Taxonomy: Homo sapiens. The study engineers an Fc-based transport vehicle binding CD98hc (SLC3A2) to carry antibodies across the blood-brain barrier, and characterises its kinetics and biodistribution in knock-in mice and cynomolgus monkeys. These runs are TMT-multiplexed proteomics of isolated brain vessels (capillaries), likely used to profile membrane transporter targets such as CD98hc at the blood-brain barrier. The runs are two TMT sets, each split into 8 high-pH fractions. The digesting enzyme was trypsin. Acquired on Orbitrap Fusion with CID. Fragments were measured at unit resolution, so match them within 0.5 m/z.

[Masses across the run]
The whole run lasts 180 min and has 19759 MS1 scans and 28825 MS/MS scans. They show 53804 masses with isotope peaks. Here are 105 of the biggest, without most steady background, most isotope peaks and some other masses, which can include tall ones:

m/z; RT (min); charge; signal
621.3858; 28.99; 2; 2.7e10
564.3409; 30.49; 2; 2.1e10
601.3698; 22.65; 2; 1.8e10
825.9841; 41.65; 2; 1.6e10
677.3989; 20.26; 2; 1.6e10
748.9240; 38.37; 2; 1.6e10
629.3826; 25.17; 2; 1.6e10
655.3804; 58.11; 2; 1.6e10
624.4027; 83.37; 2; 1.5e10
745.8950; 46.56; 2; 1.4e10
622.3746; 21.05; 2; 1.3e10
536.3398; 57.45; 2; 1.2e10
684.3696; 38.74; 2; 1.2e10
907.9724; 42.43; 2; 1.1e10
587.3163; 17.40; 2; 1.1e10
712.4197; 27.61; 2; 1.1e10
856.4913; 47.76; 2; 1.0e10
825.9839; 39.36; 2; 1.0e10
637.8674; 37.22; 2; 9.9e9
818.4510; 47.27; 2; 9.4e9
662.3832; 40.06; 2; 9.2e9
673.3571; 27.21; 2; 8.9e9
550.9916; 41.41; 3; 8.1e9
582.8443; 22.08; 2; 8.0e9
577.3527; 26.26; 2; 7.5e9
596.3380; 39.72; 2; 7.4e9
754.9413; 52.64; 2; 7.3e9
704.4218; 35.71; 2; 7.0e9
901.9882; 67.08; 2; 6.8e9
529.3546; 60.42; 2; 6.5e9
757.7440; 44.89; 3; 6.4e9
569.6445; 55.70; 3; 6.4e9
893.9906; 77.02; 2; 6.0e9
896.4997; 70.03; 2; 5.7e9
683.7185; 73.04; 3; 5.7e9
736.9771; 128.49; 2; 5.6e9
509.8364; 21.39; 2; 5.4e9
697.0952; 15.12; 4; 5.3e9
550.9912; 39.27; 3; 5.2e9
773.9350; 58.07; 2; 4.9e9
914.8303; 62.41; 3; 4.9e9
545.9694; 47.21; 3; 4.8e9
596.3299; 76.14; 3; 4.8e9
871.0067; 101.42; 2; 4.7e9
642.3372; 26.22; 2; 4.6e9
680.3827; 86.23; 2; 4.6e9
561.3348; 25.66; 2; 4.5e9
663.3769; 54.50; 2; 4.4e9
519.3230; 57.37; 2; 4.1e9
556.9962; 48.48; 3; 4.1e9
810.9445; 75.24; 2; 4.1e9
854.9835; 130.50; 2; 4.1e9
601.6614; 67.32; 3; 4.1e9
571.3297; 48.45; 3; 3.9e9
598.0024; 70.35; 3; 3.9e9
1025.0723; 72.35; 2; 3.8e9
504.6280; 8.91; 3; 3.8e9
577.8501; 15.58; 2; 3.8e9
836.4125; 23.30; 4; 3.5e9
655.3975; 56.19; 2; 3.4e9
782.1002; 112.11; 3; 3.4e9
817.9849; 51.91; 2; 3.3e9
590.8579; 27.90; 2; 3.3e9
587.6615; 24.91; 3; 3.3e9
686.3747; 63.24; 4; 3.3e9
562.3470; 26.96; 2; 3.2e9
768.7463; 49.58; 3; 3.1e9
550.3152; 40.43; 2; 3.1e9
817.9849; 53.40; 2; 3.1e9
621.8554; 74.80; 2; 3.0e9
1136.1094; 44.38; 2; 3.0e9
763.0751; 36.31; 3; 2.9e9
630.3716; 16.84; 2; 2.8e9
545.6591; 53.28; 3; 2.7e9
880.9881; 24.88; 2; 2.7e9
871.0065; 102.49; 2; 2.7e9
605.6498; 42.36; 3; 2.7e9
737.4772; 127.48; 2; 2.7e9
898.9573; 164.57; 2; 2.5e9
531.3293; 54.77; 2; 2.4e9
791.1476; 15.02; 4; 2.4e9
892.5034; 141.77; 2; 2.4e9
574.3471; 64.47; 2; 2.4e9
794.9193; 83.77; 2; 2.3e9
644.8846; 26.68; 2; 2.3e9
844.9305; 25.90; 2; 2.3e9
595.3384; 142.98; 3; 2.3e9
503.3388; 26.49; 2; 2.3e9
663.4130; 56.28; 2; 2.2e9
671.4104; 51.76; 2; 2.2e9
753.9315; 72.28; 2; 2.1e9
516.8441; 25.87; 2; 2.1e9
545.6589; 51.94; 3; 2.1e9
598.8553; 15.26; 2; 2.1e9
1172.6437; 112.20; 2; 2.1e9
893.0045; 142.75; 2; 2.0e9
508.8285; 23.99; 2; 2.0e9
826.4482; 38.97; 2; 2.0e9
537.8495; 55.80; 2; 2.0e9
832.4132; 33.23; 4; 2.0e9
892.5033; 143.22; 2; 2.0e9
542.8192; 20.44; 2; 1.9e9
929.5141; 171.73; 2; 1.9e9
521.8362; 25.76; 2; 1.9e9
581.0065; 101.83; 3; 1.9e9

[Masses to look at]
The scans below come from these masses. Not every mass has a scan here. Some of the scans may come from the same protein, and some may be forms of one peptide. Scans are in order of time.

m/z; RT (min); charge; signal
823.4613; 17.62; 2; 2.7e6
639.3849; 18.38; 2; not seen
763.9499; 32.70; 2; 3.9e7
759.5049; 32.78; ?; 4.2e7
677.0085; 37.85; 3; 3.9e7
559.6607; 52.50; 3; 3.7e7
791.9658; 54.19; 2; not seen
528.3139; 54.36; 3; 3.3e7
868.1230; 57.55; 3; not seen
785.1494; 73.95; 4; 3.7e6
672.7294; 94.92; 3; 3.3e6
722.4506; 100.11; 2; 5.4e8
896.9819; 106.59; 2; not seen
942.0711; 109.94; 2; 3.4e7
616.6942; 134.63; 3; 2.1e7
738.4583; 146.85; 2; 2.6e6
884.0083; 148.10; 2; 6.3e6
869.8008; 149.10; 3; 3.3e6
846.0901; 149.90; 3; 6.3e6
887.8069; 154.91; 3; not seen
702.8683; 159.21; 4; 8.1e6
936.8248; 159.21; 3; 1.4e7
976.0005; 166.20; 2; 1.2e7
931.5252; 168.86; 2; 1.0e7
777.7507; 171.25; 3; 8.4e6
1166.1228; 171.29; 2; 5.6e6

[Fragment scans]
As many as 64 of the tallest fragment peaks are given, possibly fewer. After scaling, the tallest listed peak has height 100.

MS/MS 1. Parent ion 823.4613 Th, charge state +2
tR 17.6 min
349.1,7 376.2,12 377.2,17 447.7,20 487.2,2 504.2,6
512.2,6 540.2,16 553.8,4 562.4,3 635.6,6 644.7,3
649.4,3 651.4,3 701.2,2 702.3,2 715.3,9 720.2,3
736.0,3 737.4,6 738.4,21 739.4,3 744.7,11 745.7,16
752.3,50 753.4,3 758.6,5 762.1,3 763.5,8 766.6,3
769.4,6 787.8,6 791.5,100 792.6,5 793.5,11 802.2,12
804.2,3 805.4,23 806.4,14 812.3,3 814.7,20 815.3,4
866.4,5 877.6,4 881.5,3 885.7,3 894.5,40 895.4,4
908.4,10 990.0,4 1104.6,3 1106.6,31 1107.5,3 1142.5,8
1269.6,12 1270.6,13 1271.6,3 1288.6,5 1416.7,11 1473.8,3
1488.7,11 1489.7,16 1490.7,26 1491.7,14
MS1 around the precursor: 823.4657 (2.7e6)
Peptide candidates:
* [TMT6plex]-FYPDRPHQK[TMT6plex]	98%
Source protein: Ubiquitin carboxyl-terminal hydrolase 7 (USP7, Q93009)
What each peak is: 752.3 [b4] | 894.5 [y5] | 1106.6 [y7] | 738.4 [y4] | 814.7 [parent-H2O(2+)] | 447.7 [y5(2+)] | 377.2 [b1] | 540.2 [b2] | 1270.6 [b8] | 1269.6 [y8] | 376.2 [y1] | 908.4 [b5] | 1142.5 [b7] | 349.1 [a1] | 512.2 [a2] | 504.2 [y2] | 895.4 [y5 isotope] | 553.8 [y7(2+)] | 739.4 [y4 isotope] | 1107.5 [y7 isotope] | 753.4 [b4 isotope] | 1271.6 [b8 isotope] | 487.2 [y2-NH3]

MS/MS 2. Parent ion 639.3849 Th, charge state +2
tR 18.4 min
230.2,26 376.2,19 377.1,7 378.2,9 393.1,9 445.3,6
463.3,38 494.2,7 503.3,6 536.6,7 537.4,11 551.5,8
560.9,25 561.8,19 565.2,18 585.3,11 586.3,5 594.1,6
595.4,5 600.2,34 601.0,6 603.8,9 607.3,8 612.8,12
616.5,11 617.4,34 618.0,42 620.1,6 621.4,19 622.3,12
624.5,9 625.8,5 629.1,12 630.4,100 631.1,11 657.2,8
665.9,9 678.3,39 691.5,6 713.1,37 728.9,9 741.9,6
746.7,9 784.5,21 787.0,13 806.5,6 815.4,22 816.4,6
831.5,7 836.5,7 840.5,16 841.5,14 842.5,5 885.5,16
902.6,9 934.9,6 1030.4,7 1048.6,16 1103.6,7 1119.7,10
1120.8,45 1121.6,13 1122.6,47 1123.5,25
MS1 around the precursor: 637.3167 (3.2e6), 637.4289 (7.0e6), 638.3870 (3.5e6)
Peptide candidates:
* [TMT6plex]-YTALHSK[TMT6plex]	99%
Source protein: Microtubule-actin cross-linking factor 1, isoforms 1/2/3/4/5 (MACF1, Q9UPN3)
What each peak is: 630.4 [parent-H2O(2+)] | 678.3 [b4] | 463.3 [y2] | 713.1 [y4] | 600.2 [y3] | 815.4 [b5] | 784.5 [y5] | 376.2 [y1] | 565.2 [b3] | 885.5 [y6] | 631.1 [parent-NH3(2+)] | 393.1 [b1] | 902.6 [b6] | 377.1 [y1 isotope] | 494.2 [b2] | 445.3 [y2-H2O] | 816.4 [b5 isotope]

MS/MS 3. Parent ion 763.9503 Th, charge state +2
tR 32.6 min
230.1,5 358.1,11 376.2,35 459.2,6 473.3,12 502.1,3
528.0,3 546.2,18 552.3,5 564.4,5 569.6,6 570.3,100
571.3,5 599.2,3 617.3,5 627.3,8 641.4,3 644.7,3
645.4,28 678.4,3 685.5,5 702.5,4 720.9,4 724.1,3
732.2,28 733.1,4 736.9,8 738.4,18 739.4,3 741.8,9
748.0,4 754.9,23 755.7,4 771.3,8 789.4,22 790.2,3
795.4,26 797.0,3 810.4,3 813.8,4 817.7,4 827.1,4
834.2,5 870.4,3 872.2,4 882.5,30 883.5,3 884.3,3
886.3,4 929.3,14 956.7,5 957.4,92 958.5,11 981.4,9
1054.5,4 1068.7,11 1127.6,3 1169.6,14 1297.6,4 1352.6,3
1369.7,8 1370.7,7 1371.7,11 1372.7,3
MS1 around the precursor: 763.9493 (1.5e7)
Peptide candidates:
* [TMT6plex]-QTSVSGPAPPK[TMT6plex]	99%
Source protein: Synapsin-1 (SYN1, P17600)
What each peak is: 570.3 [y3] | 957.4 [b8] | 376.2 [y1] | 882.5 [y7] | 645.4 [b4] | 732.2 [b5] | 795.4 [y6] | 754.9 [parent-H2O(2+)] | 789.4 [b6] | 546.2 [b3] | 738.4 [y5] | 1169.6 [y10] | 473.3 [y2] | 1068.7 [y9] | 958.5 [b8 isotope] | 358.1 [b1] | 981.4 [y8] | 627.3 [b4-H2O] | 771.3 [b6-H2O] | 459.2 [b2] | 552.3 [y3-H2O] | 617.3 [a4] | 571.3 [y3 isotope] | 1054.5 [b9] | 733.1 [b5 isotope] | 886.3 [b7] | 641.4 [y4] | 883.5 [y7 isotope] | 790.2 [b6 isotope] | 739.4 [y5 isotope]

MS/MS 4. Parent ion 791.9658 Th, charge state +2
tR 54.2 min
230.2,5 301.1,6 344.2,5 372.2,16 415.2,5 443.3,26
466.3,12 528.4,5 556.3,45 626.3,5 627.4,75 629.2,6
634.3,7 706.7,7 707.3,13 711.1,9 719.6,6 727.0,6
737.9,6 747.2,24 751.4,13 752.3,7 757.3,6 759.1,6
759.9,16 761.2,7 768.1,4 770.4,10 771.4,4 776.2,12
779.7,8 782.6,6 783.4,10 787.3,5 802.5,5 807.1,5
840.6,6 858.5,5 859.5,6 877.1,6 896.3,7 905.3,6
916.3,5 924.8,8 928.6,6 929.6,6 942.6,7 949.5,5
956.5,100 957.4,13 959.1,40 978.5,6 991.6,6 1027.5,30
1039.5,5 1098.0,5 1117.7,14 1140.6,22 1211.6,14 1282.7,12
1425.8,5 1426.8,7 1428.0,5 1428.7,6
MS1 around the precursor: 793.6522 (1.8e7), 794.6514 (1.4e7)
Peptide candidates:
* [TMT6plex]-AAALAPGPAPAPPPR	99%
Source protein: UPF0450 protein C17orf58 (C17orf58, Q2M2W7)
What each peak is: 956.5 [y10] | 627.4 [b5] | 556.3 [b4] | 1027.5 [y11] | 443.3 [b3] | 1140.6 [y12] | 372.2 [b2] | 1211.6 [y13] | 1117.7 [b11] | 957.4 [y10 isotope] | 1282.7 [y14] | 466.3 [y4] | 634.3 [y6] | 859.5 [y9] | 301.1 [b1] | 802.5 [y8] | 344.2 [a2] | 949.5 [b9] | 415.2 [a3] | 528.4 [a4]

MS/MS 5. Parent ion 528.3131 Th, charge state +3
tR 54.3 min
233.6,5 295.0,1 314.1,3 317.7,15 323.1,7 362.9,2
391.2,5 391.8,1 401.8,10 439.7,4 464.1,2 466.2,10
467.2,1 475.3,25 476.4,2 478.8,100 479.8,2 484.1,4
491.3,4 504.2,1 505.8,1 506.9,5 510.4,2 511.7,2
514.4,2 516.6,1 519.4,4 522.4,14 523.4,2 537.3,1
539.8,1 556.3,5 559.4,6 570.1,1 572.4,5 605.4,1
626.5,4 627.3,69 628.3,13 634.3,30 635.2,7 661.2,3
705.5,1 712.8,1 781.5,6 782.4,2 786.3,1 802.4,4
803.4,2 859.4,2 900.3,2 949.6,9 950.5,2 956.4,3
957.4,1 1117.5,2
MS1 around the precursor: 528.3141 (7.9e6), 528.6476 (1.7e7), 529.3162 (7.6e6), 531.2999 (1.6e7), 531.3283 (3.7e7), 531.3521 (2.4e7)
The same neutral mass as scan 4, in a different charge state and at about the same time. Recurring here: scan 4's b4, b5, b9, y4, y6, y8, y9 and y10.
Peptide candidates:
* [TMT6plex]-AAALAPGPAPAPPPR	99%
Source protein: UPF0450 protein C17orf58 (C17orf58, Q2M2W7)
What each peak is: 478.8 [y10(2+)] | 627.3 [b5] | 634.3 [y6] | 475.3 [b9(2+)] | 317.7 [y6(2+)] | 522.4 [parent-H2O(3+)] | 628.3 [b5 isotope] | 401.8 [y8(2+)] | 466.2 [y4] | 949.6 [b9] | 635.2 [y6 isotope] | 559.4 [b11(2+)] | 781.5 [b7] | 556.3 [b4] | 391.2 [b7(2+)] | 233.6 [y4(2+)] | 439.7 [b8(2+)] | 802.4 [y8] | 956.4 [y10] | 514.4 [y11(2+)] | 859.4 [y9] | 950.5 [b9 isotope] | 782.4 [b7 isotope] | 803.4 [y8 isotope] | 957.4 [y10 isotope] | 467.2 [y4 isotope]

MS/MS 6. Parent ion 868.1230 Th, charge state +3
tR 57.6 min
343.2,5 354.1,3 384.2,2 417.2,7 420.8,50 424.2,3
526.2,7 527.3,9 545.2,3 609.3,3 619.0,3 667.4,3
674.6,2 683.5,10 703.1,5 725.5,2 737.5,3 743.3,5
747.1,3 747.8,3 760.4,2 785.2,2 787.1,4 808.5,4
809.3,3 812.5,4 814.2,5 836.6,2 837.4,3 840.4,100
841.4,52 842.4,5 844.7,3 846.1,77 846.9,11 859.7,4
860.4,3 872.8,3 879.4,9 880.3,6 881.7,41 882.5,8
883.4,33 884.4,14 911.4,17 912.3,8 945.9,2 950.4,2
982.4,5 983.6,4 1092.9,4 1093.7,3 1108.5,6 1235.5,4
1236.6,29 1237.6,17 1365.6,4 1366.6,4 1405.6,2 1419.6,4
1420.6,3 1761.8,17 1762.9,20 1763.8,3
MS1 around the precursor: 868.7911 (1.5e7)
Peptide candidates:
* [TMT6plex]-LPSPTSAPQQPASQAAPPTQGQGR isolated at M+1	80%
* [TMT6plex]-LPSPTSAPQQ[Deamidated]PASQAAPPTQGQGR	5%
Deamidation and a 13C precursor both add about 1 Da.
Source protein: Synapsin-1 (SYN1, P17600)
What each peak is for the leading candidate: 840.4 [y8] | 846.1 [b15(2+)] | 841.4 [y8 isotope] | 420.8 [y8(2+)] | 881.7 [b16(2+)] | 883.4 [b7] | 1236.6 [b10] | 1762.9 [b16 isotope] | 1237.6 [b10 isotope] | 1761.8 [b16] | 911.4 [y9] | 884.4 [b7 isotope] | 683.5 [y14(2+)] | 527.3 [b3] | 912.3 [y9 isotope] | 417.2 [y4] | 1108.5 [b9] | 982.4 [y10] | 343.2 [b1] | 743.3 [y7] | 812.5 [b6] | 1365.6 [y14] | 1366.6 [y14 isotope] | 737.5 [b13-H2O(2+)] | 860.4 [y17(2+)] | 545.2 [y5] | 725.5 [b5]

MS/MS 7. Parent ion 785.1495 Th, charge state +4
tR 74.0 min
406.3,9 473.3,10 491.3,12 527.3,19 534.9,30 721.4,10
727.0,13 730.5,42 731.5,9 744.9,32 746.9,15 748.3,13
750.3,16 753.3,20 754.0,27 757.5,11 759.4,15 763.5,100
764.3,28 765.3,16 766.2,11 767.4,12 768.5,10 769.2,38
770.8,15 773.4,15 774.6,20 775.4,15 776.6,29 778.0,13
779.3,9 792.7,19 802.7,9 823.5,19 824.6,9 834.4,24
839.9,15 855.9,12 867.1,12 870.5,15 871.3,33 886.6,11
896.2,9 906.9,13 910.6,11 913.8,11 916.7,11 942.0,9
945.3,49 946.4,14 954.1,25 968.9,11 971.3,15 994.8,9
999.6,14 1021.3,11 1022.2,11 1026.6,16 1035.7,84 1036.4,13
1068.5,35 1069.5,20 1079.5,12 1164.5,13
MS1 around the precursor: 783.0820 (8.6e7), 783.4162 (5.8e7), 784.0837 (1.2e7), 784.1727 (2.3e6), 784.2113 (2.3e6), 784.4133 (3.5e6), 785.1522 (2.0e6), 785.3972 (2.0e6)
Peptide candidates:
* [TMT6plex]-APEQRPPAGPASAWSSSYPHAPYLGSAR	99%
Source protein: Vinexin (SORBS3, O60504)
What each peak is: 763.5 [y7] | 1035.7 [b18(2+)] | 730.5 [b13(2+)] | 769.2 [b20(3+)] | 1068.5 [y10] | 871.3 [y25(3+)] | 534.9 [y10(2+)] | 764.3 [y7 isotope] | 954.1 [b17(2+)] | 834.4 [y8] | 1069.5 [y10 isotope] | 527.3 [b3] | 823.5 [b14(2+)] | 746.9 [y14(2+)] | 971.3 [y9] | 839.9 [y15(2+)] | 406.3 [b5(2+)]

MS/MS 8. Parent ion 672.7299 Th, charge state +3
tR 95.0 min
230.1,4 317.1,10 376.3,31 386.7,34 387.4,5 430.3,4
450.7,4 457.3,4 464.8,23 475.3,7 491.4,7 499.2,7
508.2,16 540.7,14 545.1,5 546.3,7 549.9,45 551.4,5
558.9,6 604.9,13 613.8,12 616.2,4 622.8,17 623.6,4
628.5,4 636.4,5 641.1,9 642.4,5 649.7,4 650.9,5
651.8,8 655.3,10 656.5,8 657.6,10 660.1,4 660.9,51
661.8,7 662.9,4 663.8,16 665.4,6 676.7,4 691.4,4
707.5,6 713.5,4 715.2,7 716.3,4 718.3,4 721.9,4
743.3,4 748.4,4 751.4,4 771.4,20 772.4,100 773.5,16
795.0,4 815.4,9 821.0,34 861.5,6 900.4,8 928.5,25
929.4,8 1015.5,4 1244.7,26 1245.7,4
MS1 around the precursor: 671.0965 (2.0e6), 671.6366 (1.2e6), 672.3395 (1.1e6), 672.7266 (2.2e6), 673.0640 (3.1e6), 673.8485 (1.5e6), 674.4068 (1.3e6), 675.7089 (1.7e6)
Peptide candidates:
* [TMT6plex]-LSVQSAISTQPEAVK[TMT6plex]	99%
Source protein: Microtubule-actin cross-linking factor 1, isoforms 1/2/3/4/5 (MACF1, Q9UPN3)
What each peak is: 772.4 [y5] | 549.9 [b9-H2O(2+)] | 821.0 [b14(2+)] | 386.7 [y5(2+)] | 376.3 [y1] | 1244.7 [b10] | 928.5 [b7] | 464.8 [b7(2+)] | 771.4 [b13(2+)] | 622.8 [b10(2+)] | 508.2 [b8(2+)] | 773.5 [y5 isotope] | 613.8 [b10-H2O(2+)] | 815.4 [b6] | 929.4 [b7 isotope] | 900.4 [y6] | 546.3 [y3] | 475.3 [y2] | 558.9 [b9(2+)] | 1245.7 [b10 isotope] | 457.3 [y2-H2O] | 450.7 [y6(2+)] | 1015.5 [b8] | 430.3 [b2]

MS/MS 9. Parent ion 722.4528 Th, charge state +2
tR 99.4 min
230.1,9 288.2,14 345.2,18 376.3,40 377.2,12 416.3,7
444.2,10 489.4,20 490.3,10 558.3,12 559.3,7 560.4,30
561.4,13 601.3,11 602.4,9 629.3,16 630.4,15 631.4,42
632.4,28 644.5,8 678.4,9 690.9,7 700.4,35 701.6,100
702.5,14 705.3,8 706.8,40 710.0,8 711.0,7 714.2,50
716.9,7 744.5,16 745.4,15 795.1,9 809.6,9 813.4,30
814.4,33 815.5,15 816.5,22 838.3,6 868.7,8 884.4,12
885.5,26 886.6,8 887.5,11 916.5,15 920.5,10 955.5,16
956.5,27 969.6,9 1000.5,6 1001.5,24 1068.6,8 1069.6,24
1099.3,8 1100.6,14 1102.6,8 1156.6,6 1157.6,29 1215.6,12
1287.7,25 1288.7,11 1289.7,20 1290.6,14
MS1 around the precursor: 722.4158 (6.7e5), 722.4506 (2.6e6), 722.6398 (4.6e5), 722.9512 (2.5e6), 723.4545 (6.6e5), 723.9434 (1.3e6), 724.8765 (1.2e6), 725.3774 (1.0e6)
Peptide candidates:
* [TMT6plex]-DVNAAIAAIK[TMT6plex]	99%
Source protein: Tubulin alpha-4A chain (TUBA4A, P68366)
What each peak is: 631.4 [y4] | 376.3 [y1] | 700.4 [b5] | 813.4 [b6] | 560.4 [y3] | 489.4 [y2] | 345.2 [b1] | 955.5 [b8] | 744.5 [y5] | 629.3 [b4] | 815.5 [y6] | 561.4 [y3 isotope] | 558.3 [b3] | 377.2 [y1 isotope] | 884.4 [b7] | 601.3 [a4] | 444.2 [b2] | 1068.6 [b9] | 886.6 [y7] | 416.3 [a2] | 1000.5 [y8]

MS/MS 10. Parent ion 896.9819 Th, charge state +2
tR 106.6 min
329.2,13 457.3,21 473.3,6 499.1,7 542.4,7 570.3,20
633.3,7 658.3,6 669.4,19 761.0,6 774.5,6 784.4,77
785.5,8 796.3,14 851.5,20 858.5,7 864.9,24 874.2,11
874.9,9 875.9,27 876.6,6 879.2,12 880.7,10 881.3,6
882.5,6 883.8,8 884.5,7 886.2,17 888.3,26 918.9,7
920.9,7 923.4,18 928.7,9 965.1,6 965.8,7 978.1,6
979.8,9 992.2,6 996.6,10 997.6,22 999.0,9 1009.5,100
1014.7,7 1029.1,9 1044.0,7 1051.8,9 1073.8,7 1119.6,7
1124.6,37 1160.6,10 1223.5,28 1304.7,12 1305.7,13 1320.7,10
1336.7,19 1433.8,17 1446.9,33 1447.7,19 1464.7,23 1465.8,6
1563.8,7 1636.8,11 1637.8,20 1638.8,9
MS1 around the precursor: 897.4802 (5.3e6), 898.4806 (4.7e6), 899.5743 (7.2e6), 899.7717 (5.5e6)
Peptide candidates:
* [TMT6plex]-VQLVDNVYC[Carbamidomethyl]IGQR	99%
Source protein: Cytoplasmic protein NCK2 (NCK2, O43639)
What each peak is: 1009.5 [y8] | 784.4 [b5] | 1124.6 [y9] | 1223.5 [y10] | 888.3 [parent-H2O(2+)] | 1464.7 [y12] | 997.6 [b7] | 457.3 [b2] | 570.3 [b3] | 1336.7 [y11] | 669.4 [b4] | 1433.8 [b10] | 796.3 [y6] | 329.2 [b1] | 1160.6 [b8] | 1320.7 [b9] | 785.5 [b5 isotope] | 633.3 [y5] | 542.4 [a3] | 1465.8 [y12 isotope] | 473.3 [y4] | 881.3 [b6-NH3]

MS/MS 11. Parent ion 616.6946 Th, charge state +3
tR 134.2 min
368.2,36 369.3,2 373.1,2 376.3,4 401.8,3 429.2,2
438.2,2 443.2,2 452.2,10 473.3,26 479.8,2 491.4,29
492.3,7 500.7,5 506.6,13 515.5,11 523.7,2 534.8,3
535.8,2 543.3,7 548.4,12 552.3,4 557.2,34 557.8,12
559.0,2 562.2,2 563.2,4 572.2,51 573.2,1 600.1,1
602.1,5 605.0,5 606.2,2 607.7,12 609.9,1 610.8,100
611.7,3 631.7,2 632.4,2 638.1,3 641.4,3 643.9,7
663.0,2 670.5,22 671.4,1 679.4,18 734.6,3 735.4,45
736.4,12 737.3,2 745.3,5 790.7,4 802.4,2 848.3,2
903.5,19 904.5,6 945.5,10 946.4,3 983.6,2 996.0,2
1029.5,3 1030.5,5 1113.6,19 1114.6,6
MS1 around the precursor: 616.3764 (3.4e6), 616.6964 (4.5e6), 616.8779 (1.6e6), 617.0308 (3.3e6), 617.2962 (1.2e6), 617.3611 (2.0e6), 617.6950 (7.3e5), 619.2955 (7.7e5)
Peptide candidates:
* [TMT6plex]-AYPAIGTPIPFDK[TMT6plex]	99%
Source protein: Collagen alpha-1(X) chain (COL10A1, Q03692)
What each peak is: 610.8 [parent-H2O(3+)] | 735.4 [y4] | 368.2 [y4(2+)] | 557.2 [b9(2+)] | 473.3 [y6(2+) or y2-H2O] | 670.5 [b11-H2O(2+)] | 1113.6 [b9] | 903.5 [b7] | 679.4 [b11(2+)] | 548.4 [b9-H2O(2+)] | 736.4 [y4 isotope] | 452.2 [b7(2+)] | 945.5 [y6] | 1114.6 [b9 isotope] | 904.5 [b7 isotope] | 500.7 [b8(2+)] | 745.3 [b5] | 552.3 [y8(2+)] | 376.3 [y1] | 946.4 [y6 isotope] | 401.8 [b6(2+)] | 802.4 [b6] | 632.4 [b4]

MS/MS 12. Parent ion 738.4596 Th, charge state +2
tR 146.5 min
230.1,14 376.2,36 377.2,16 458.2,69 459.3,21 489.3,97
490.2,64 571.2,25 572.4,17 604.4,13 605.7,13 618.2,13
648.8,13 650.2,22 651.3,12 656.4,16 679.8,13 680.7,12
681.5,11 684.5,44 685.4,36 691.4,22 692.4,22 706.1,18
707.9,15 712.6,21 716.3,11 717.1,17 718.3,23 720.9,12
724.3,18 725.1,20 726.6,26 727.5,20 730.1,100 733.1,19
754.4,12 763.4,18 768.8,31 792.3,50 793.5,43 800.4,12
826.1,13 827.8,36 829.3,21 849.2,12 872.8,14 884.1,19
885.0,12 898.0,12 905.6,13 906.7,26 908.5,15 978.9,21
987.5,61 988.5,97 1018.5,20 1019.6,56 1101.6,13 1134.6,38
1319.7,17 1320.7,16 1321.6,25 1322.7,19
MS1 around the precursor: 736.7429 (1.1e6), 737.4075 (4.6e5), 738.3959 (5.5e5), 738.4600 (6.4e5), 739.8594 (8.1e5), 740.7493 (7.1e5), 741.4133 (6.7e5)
Peptide candidates:
* [TMT6plex]-LDLITSDLK[TMT6plex]	99%
Source protein: Microtubule-actin cross-linking factor 1, isoforms 1/2/3/4/5 (MACF1, Q9UPN3)
What each peak is: 489.3 [y2] | 458.2 [b2] | 987.5 [b7] | 792.3 [y5] | 684.5 [b4] | 376.2 [y1] | 571.2 [b3] | 691.4 [y4] | 459.3 [b2 isotope] | 1018.5 [y7] | 604.4 [y3] | 905.6 [y6]

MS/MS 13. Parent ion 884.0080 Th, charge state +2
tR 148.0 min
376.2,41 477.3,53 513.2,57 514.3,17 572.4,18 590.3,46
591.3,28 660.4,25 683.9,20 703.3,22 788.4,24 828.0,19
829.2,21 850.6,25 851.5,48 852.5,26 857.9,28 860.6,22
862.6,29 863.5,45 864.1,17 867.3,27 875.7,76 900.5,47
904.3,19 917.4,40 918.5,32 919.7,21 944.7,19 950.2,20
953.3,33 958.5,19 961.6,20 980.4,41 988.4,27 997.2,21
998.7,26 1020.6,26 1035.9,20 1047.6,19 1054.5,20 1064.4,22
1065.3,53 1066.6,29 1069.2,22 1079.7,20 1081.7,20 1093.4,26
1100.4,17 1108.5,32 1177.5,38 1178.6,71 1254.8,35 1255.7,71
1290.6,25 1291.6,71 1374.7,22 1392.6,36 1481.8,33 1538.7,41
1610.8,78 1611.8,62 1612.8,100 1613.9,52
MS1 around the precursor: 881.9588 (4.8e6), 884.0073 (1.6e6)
Peptide candidates:
* [TMT6plex]-GPEFQEFLLTK[TMT6plex]	99%
Source protein: Rap1 GTPase-activating protein 1 (RAP1GAP, P47736)
What each peak is: 513.2 [b3] | 477.3 [y2] | 590.3 [y3] | 376.2 [y1] | 917.4 [b6] | 1177.5 [b8] | 1254.8 [y8] | 850.6 [y5] | 1290.6 [b9] | 660.4 [b4] | 788.4 [b5] | 1064.4 [b7] | 703.3 [y4] | 1374.7 [b10-NH3] | 961.6 [y6-H2O] | 1047.6 [b7-NH3] | 572.4 [y3-H2O] | 514.3 [b3 isotope]

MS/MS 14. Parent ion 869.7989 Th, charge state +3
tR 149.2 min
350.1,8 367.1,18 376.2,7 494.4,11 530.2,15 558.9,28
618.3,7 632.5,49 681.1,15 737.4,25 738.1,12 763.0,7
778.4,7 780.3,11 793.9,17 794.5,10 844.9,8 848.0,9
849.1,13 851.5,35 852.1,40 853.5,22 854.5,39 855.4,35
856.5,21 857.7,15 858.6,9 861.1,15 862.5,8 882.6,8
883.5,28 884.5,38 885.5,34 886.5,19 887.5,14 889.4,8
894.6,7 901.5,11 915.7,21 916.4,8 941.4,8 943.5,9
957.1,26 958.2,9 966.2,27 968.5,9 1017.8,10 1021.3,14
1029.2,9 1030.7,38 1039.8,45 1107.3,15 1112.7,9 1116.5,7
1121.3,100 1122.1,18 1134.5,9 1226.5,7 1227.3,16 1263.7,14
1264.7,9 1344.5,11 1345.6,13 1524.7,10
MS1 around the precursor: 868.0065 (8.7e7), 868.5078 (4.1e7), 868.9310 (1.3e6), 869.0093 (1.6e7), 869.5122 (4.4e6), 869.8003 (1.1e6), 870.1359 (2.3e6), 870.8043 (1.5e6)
Peptide candidates:
* [TMT6plex]-K[TMT6plex]LGTEEFPLIDQTFYPNH	99%
Source protein: Synapsin-1 (SYN1, P17600)
What each peak is: 1121.3 [b15(2+)] | 632.5 [b7(2+)] | 1039.8 [b14(2+)] | 1030.7 [b14-H2O(2+)] | 851.5 [b11(2+)] | 558.9 [b6(2+) or y9-H2O(2+)] | 966.2 [b13(2+)] | 957.1 [b13-H2O(2+)] | 737.4 [b9(2+) or y12-H2O(2+)] | 915.7 [b12(2+)] | 367.1 [y3] | 793.9 [b10(2+)] | 530.2 [y4] | 681.1 [b8(2+)] | 1021.3 [y8] | 1263.7 [b7] | 1344.5 [y11] | 494.4 [b5(2+)] | 1134.5 [y9] | 1264.7 [b7 isotope] | 350.1 [y3-NH3] | 889.4 [y7-NH3] | 778.4 [y6] | 1226.5 [b17(2+)]

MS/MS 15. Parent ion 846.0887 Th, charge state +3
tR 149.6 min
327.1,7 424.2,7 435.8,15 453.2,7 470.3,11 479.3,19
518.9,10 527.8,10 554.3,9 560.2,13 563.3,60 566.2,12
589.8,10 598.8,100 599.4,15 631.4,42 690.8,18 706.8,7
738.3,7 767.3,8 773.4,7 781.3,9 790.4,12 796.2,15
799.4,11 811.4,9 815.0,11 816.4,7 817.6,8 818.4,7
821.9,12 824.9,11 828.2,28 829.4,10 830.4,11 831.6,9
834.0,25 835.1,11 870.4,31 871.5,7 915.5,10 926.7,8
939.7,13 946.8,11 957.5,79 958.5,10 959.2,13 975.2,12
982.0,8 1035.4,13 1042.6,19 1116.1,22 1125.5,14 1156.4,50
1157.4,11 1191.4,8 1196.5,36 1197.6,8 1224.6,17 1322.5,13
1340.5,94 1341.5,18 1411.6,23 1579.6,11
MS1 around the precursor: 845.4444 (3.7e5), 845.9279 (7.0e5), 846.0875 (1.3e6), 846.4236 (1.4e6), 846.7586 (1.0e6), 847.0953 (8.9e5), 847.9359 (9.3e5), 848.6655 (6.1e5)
Peptide candidates:
* [TMT6plex]-SSGVAPAASPAAPSPGSSGGGGFFSSL	90%
Source protein: Synapsin-1 (SYN1, P17600)
What each peak is: 598.8 [b12(2+)] | 1340.5 [y15] | 957.5 [b9] | 563.3 [b11(2+)] | 1156.4 [y13] | 631.4 [b5] | 1196.5 [b12] | 870.4 [b8] | 828.2 [y9] | 1411.6 [y16] | 1116.1 [b24(2+)] | 1042.6 [b23(2+)] | 1341.5 [y15 isotope] | 690.8 [b14(2+)] | 435.8 [b8(2+)] | 1125.5 [b11] | 1322.5 [y15-H2O] | 560.2 [b4] | 1579.6 [y18] | 1157.4 [y13 isotope] | 799.4 [b7] | 915.5 [y10] | 958.5 [b9 isotope] | 811.4 [b17(2+)] | 781.3 [b7-H2O] | 1197.6 [b12 isotope] | 453.2 [y4] | 871.5 [b8 isotope]

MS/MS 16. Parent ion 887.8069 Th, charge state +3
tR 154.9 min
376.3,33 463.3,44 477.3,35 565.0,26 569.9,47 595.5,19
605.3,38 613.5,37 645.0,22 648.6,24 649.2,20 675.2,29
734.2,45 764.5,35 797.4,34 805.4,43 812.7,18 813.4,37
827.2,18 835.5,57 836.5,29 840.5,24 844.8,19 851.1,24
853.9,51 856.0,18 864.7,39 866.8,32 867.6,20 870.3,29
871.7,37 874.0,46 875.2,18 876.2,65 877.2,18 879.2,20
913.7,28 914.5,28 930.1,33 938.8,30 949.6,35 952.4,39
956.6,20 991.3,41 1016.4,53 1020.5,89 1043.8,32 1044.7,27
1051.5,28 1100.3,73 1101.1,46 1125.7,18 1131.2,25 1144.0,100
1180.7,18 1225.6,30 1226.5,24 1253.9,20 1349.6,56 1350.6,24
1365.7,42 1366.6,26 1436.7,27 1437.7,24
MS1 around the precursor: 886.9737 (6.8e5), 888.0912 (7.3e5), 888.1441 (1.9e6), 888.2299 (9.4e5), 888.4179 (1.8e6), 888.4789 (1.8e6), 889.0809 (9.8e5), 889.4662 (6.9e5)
Peptide candidates:
* [TMT6plex]-VTFEVFVQADAPHGVAWDSK[TMT6plex]	99%
Source protein: Ubiquitin carboxyl-terminal hydrolase 7 (USP7, Q93009)
What each peak is: 1144.0 [b19(2+)] | 1100.3 [b18(2+)] | 835.5 [y5] | 463.3 [y2] | 805.4 [b5] | 1365.7 [b10] | 991.3 [y7] | 952.4 [b6] | 864.7 [b14(2+)] | 613.5 [y9(2+)] | 764.5 [y4] | 949.6 [b16(2+)] | 376.3 [y1] | 1225.6 [y9] | 836.5 [y5 isotope] | 1051.5 [b7] | 1436.7 [b11] | 1366.6 [b10 isotope] | 1437.7 [b11 isotope] | 1226.5 [y9 isotope] | 649.2 [y10(2+)]

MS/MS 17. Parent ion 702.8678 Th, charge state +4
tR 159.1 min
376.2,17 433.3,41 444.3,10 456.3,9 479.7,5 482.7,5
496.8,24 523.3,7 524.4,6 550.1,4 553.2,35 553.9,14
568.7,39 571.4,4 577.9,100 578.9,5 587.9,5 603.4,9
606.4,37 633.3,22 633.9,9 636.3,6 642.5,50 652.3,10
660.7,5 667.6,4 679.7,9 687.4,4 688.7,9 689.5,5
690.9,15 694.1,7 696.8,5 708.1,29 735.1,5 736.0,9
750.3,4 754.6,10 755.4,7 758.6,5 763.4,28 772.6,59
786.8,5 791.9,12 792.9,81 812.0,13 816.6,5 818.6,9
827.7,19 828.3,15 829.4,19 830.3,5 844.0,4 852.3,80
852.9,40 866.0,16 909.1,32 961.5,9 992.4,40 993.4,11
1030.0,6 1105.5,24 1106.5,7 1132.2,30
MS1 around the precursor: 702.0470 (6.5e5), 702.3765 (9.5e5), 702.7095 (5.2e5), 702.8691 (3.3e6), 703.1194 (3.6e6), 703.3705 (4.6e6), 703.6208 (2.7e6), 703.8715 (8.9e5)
Peptide candidates:
* [TMT6plex]-IIDGGSGYLC[Carbamidomethyl]EMEPVAHFGLGK[TMT6plex]	99%
Source protein: Cartilage acidic protein 1 (CRTAC1, Q9NQ79)
What each peak is: 577.9 [y9(2+)] | 852.3 [y13(2+)] | 772.6 [y12(2+)] | 642.5 [y10(2+)] | 433.3 [y2] | 992.4 [b8] | 568.7 [y13(3+)] | 606.4 [y14(3+)] | 909.1 [y14(2+)] | 1132.2 [b19(2+)] | 708.1 [y11(2+)] | 763.4 [b12(2+) or y12-H2O(2+)] | 1105.5 [b9] | 496.8 [b8(2+)] | 633.3 [b10(2+) or y10-H2O(2+)] | 829.4 [b7] | 376.2 [y1] | 828.3 [b13(2+)] | 993.4 [b8 isotope] | 444.3 [y6(2+)] | 456.3 [b2] | 961.5 [b16(2+)] | 679.7 [y16(3+)] | 603.4 [y4] | 1106.5 [b9 isotope] | 1030.0 [b17(2+)] | 830.3 [b7 isotope] | 571.4 [b3] | 750.3 [y5]

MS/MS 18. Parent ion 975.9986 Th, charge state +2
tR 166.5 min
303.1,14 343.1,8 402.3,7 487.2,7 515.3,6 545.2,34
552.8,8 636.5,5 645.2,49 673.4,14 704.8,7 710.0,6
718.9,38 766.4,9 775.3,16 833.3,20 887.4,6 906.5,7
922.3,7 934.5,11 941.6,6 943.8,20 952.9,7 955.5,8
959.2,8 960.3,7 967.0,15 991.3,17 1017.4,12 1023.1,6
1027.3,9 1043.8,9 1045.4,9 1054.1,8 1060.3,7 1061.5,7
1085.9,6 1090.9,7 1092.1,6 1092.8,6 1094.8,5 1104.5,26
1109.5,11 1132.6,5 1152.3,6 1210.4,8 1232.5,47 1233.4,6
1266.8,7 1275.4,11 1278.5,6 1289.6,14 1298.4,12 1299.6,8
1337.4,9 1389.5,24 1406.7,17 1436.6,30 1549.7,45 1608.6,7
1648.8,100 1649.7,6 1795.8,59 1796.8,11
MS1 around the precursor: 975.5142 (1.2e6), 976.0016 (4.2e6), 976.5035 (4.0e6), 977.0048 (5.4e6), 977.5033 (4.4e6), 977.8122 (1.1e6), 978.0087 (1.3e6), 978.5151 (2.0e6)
Peptide candidates:
* [TMT6plex]-LSDQC[Carbamidomethyl]TGLQGFLVFH	99%
Source protein: Tubulin alpha-4A chain (TUBA4A, P68366)
What each peak is: 1648.8 [b13] | 1795.8 [b14] | 645.2 [a4 or y5-NH3] | 1232.5 [b9] | 1549.7 [b12] | 545.2 [b3] | 1436.6 [b11] | 1104.5 [b8] | 1389.5 [y12-NH3] | 833.3 [b5] | 1406.7 [y12] | 991.3 [b7] | 967.0 [parent-H2O(2+)] | 1289.6 [b10] | 303.1 [y2] | 673.4 [b4] | 1017.4 [y9] | 1796.8 [b14 isotope] | 934.5 [b6] | 343.1 [b1] | 906.5 [a6] | 1608.6 [y14] | 1649.7 [b13 isotope] | 515.3 [y4] | 1233.4 [b9 isotope] | 1278.5 [y11]

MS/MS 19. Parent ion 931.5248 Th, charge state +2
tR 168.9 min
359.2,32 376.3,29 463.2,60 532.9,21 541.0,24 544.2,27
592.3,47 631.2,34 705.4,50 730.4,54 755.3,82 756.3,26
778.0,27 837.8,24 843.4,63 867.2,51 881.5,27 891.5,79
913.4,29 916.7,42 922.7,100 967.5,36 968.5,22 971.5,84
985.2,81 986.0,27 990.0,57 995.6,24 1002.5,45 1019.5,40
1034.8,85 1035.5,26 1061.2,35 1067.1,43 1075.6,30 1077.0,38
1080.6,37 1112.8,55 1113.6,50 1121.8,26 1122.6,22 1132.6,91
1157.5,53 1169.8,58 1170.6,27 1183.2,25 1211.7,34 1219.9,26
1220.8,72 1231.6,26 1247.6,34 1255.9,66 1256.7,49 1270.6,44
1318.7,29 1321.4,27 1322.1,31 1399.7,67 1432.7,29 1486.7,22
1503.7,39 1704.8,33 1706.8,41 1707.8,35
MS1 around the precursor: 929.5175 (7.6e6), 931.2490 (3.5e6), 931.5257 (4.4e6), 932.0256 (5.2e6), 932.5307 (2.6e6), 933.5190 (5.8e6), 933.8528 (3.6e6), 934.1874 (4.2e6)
Peptide candidates:
* [TMT6plex]-EANSVLQWLESK[TMT6plex]	99%
Source protein: Microtubule-actin cross-linking factor 1, isoforms 1/2/3/4/5 (MACF1, Q9UPN3)
What each peak is: 922.7 [parent-H2O(2+)] | 1132.6 [y7] | 971.5 [b7] | 891.5 [y5] | 1399.7 [b10] | 843.4 [b6] | 463.2 [y2] | 730.4 [b5] | 1157.5 [b8] | 705.4 [y4] | 592.3 [y3] | 1270.6 [b9] | 1019.5 [y6] | 1503.7 [y11] | 631.2 [b4] | 359.2 [b1] | 376.3 [y1] | 1318.7 [y9] | 1432.7 [y10] | 544.2 [b3] | 1231.6 [y8] | 1486.7 [b11]

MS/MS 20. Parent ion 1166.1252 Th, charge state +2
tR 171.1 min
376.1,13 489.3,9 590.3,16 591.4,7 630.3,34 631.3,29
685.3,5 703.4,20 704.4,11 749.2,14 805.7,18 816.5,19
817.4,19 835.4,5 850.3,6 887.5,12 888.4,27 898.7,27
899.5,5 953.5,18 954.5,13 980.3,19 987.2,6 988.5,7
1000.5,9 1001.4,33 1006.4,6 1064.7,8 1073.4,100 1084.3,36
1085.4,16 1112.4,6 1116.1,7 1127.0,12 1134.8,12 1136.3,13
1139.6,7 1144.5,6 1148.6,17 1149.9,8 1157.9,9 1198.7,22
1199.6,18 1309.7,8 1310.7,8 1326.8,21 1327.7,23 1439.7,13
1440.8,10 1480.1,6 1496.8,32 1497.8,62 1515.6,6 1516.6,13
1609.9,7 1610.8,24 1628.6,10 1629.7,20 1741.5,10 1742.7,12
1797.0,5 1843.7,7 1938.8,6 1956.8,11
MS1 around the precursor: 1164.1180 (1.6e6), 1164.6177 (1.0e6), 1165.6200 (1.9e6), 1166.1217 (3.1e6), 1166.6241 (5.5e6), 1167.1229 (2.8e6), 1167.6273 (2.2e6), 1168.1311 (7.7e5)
Peptide candidates:
* ADGEYWLGLQNMHLLTLK[TMT6plex]	99%
Source protein: Microfibril-associated glycoprotein 4 (MFAP4, P55083)
What each peak is: 1073.4 [y16(2+)] | 1496.8 [y11] | 898.7 [y13(2+)] | 1198.7 [y8] | 1326.8 [y9] | 703.4 [y4] | 816.5 [y5] | 980.3 [y14(2+)] | 805.7 [y12(2+) or b14-H2O(2+)] | 953.5 [y6] | 1199.6 [y8 isotope] | 590.3 [y3] | 749.2 [y11(2+) or b13-H2O(2+)] | 954.5 [y6 isotope] | 1439.7 [y10] | 376.1 [y1] | 704.4 [y4 isotope] | 1440.8 [y10 isotope] | 1628.6 [b14] | 1157.9 [parent-NH3(2+)] | 489.3 [y2] | 1310.7 [y9-NH3 isotope] | 1309.7 [y9-NH3] | 1609.9 [y12] | 591.4 [y3 isotope] | 988.5 [b9-NH3] | 1938.8 [b17-NH3] | 1515.6 [b13] | 987.2 [b9-H2O] | 685.3 [y4-H2O] | 835.4 [b7]

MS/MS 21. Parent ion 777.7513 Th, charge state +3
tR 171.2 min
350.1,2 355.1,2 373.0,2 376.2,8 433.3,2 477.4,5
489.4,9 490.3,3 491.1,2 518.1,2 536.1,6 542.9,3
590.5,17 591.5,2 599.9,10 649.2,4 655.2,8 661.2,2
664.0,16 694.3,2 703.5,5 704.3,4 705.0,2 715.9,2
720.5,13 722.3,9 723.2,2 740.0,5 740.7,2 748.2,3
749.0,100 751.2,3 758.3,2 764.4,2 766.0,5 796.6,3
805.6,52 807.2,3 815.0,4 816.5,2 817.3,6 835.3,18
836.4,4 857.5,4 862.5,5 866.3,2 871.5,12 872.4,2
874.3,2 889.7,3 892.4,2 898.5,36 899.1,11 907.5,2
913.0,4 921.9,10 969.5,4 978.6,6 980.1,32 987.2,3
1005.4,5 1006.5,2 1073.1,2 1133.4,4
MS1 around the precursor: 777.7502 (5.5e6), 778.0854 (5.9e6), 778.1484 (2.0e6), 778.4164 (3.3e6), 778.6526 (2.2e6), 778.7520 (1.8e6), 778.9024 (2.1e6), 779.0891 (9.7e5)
The same neutral mass as scan 20, at another charge and at about the same time. Shared peaks include that scan's y1, y2, y3, y4, y5, y13(2+), y14(2+) and y16(2+).
Peptide candidates:
* ADGEYWLGLQNMHLLTLK[TMT6plex]	99%
Source protein: Microfibril-associated glycoprotein 4 (MFAP4, P55083)
What each peak is: 749.0 [y11(2+)] | 805.6 [y12(2+)] | 898.5 [y13(2+)] | 980.1 [y14(2+)] | 835.3 [b7] | 590.5 [y3] | 664.0 [y9(2+)] | 720.5 [y10(2+)] | 871.5 [b15(2+)] | 599.9 [y8(2+)] | 921.9 [b16(2+)] | 722.3 [b6] | 489.4 [y2] | 376.2 [y1] | 817.3 [b7-H2O] | 978.6 [b17(2+)] | 536.1 [b5] | 1005.4 [b9] | 703.5 [y4] | 815.0 [b14(2+)] | 1133.4 [b10] | 836.4 [b7 isotope] | 542.9 [y7(2+)] | 490.3 [y2 isotope] | 1073.1 [y16(2+)] | 892.4 [b8] | 816.5 [y5] | 591.5 [y3 isotope] | 723.2 [b6 isotope] | 1006.5 [b9 isotope]

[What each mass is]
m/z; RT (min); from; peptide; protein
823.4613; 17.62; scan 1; [TMT6plex]-FYPDRPHQK[TMT6plex]; USP7
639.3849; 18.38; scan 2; [TMT6plex]-YTALHSK[TMT6plex]; MACF1
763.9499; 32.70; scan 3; [TMT6plex]-QTSVSGPAPPK[TMT6plex]; SYN1
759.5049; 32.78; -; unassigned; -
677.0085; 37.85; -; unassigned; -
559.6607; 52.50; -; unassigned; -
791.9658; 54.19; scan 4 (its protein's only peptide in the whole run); [TMT6plex]-AAALAPGPAPAPPPR; C17orf58 (rests on one peptide)
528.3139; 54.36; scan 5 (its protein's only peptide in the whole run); [TMT6plex]-AAALAPGPAPAPPPR; C17orf58 (rests on one peptide)
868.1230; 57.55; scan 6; [TMT6plex]-LPSPTSAPQQPASQAAPPTQGQGR isolated at M+1 (uncertain); SYN1
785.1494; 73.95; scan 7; [TMT6plex]-APEQRPPAGPASAWSSSYPHAPYLGSAR; SORBS3
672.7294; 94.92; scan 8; [TMT6plex]-LSVQSAISTQPEAVK[TMT6plex]; MACF1
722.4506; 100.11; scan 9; [TMT6plex]-DVNAAIAAIK[TMT6plex]; TUBA4A
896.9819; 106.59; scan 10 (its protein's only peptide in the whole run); [TMT6plex]-VQLVDNVYC[Carbamidomethyl]IGQR; NCK2 (rests on one peptide)
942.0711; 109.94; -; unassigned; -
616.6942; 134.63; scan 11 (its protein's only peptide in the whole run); [TMT6plex]-AYPAIGTPIPFDK[TMT6plex]; COL10A1 (rests on one peptide)
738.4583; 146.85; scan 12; [TMT6plex]-LDLITSDLK[TMT6plex]; MACF1
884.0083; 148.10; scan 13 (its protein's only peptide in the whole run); [TMT6plex]-GPEFQEFLLTK[TMT6plex]; RAP1GAP (rests on one peptide)
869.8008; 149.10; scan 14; [TMT6plex]-K[TMT6plex]LGTEEFPLIDQTFYPNH; SYN1
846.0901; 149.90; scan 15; [TMT6plex]-SSGVAPAASPAAPSPGSSGGGGFFSSL; SYN1
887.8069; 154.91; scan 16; [TMT6plex]-VTFEVFVQADAPHGVAWDSK[TMT6plex]; USP7
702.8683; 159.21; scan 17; [TMT6plex]-IIDGGSGYLC[Carbamidomethyl]EMEPVAHFGLGK[TMT6plex]; CRTAC1
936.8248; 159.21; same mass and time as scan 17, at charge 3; [TMT6plex]-IIDGGSGYLC[Carbamidomethyl]EMEPVAHFGLGK[TMT6plex]; CRTAC1
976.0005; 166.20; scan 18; [TMT6plex]-LSDQC[Carbamidomethyl]TGLQGFLVFH; TUBA4A
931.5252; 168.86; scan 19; [TMT6plex]-EANSVLQWLESK[TMT6plex]; MACF1
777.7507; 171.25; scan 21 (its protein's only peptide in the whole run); ADGEYWLGLQNMHLLTLK[TMT6plex]; MFAP4 (rests on one peptide)
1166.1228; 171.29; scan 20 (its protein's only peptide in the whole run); ADGEYWLGLQNMHLLTLK[TMT6plex]; MFAP4 (rests on one peptide)

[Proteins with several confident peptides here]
- Scans 1 and 16: 2 peptides of Ubiquitin carboxyl-terminal hydrolase 7 (USP7, Q93009). These scans cover residues 105-113 and 189-208 of its 1102 residues.
- Scans 2, 8, 12 and 19: 4 peptides of Microtubule-actin cross-linking factor 1, isoforms 1/2/3/4/5 (MACF1, Q9UPN3). These scans cover residues 2568-2576, 3980-3986, 4473-4484 and 4711-4725 of its 7388 residues.
- Scans 3, 6, 14 and 15: 4 peptides of Synapsin-1 (SYN1, P17600). These scans cover residues 54-80, 238-255, 508-531 and 566-576 of its 705 residues.
- Scans 9 and 18: 2 peptides of Tubulin alpha-4A chain (TUBA4A, P68366). These scans cover residues 125-139 and 327-336 of its 448 residues.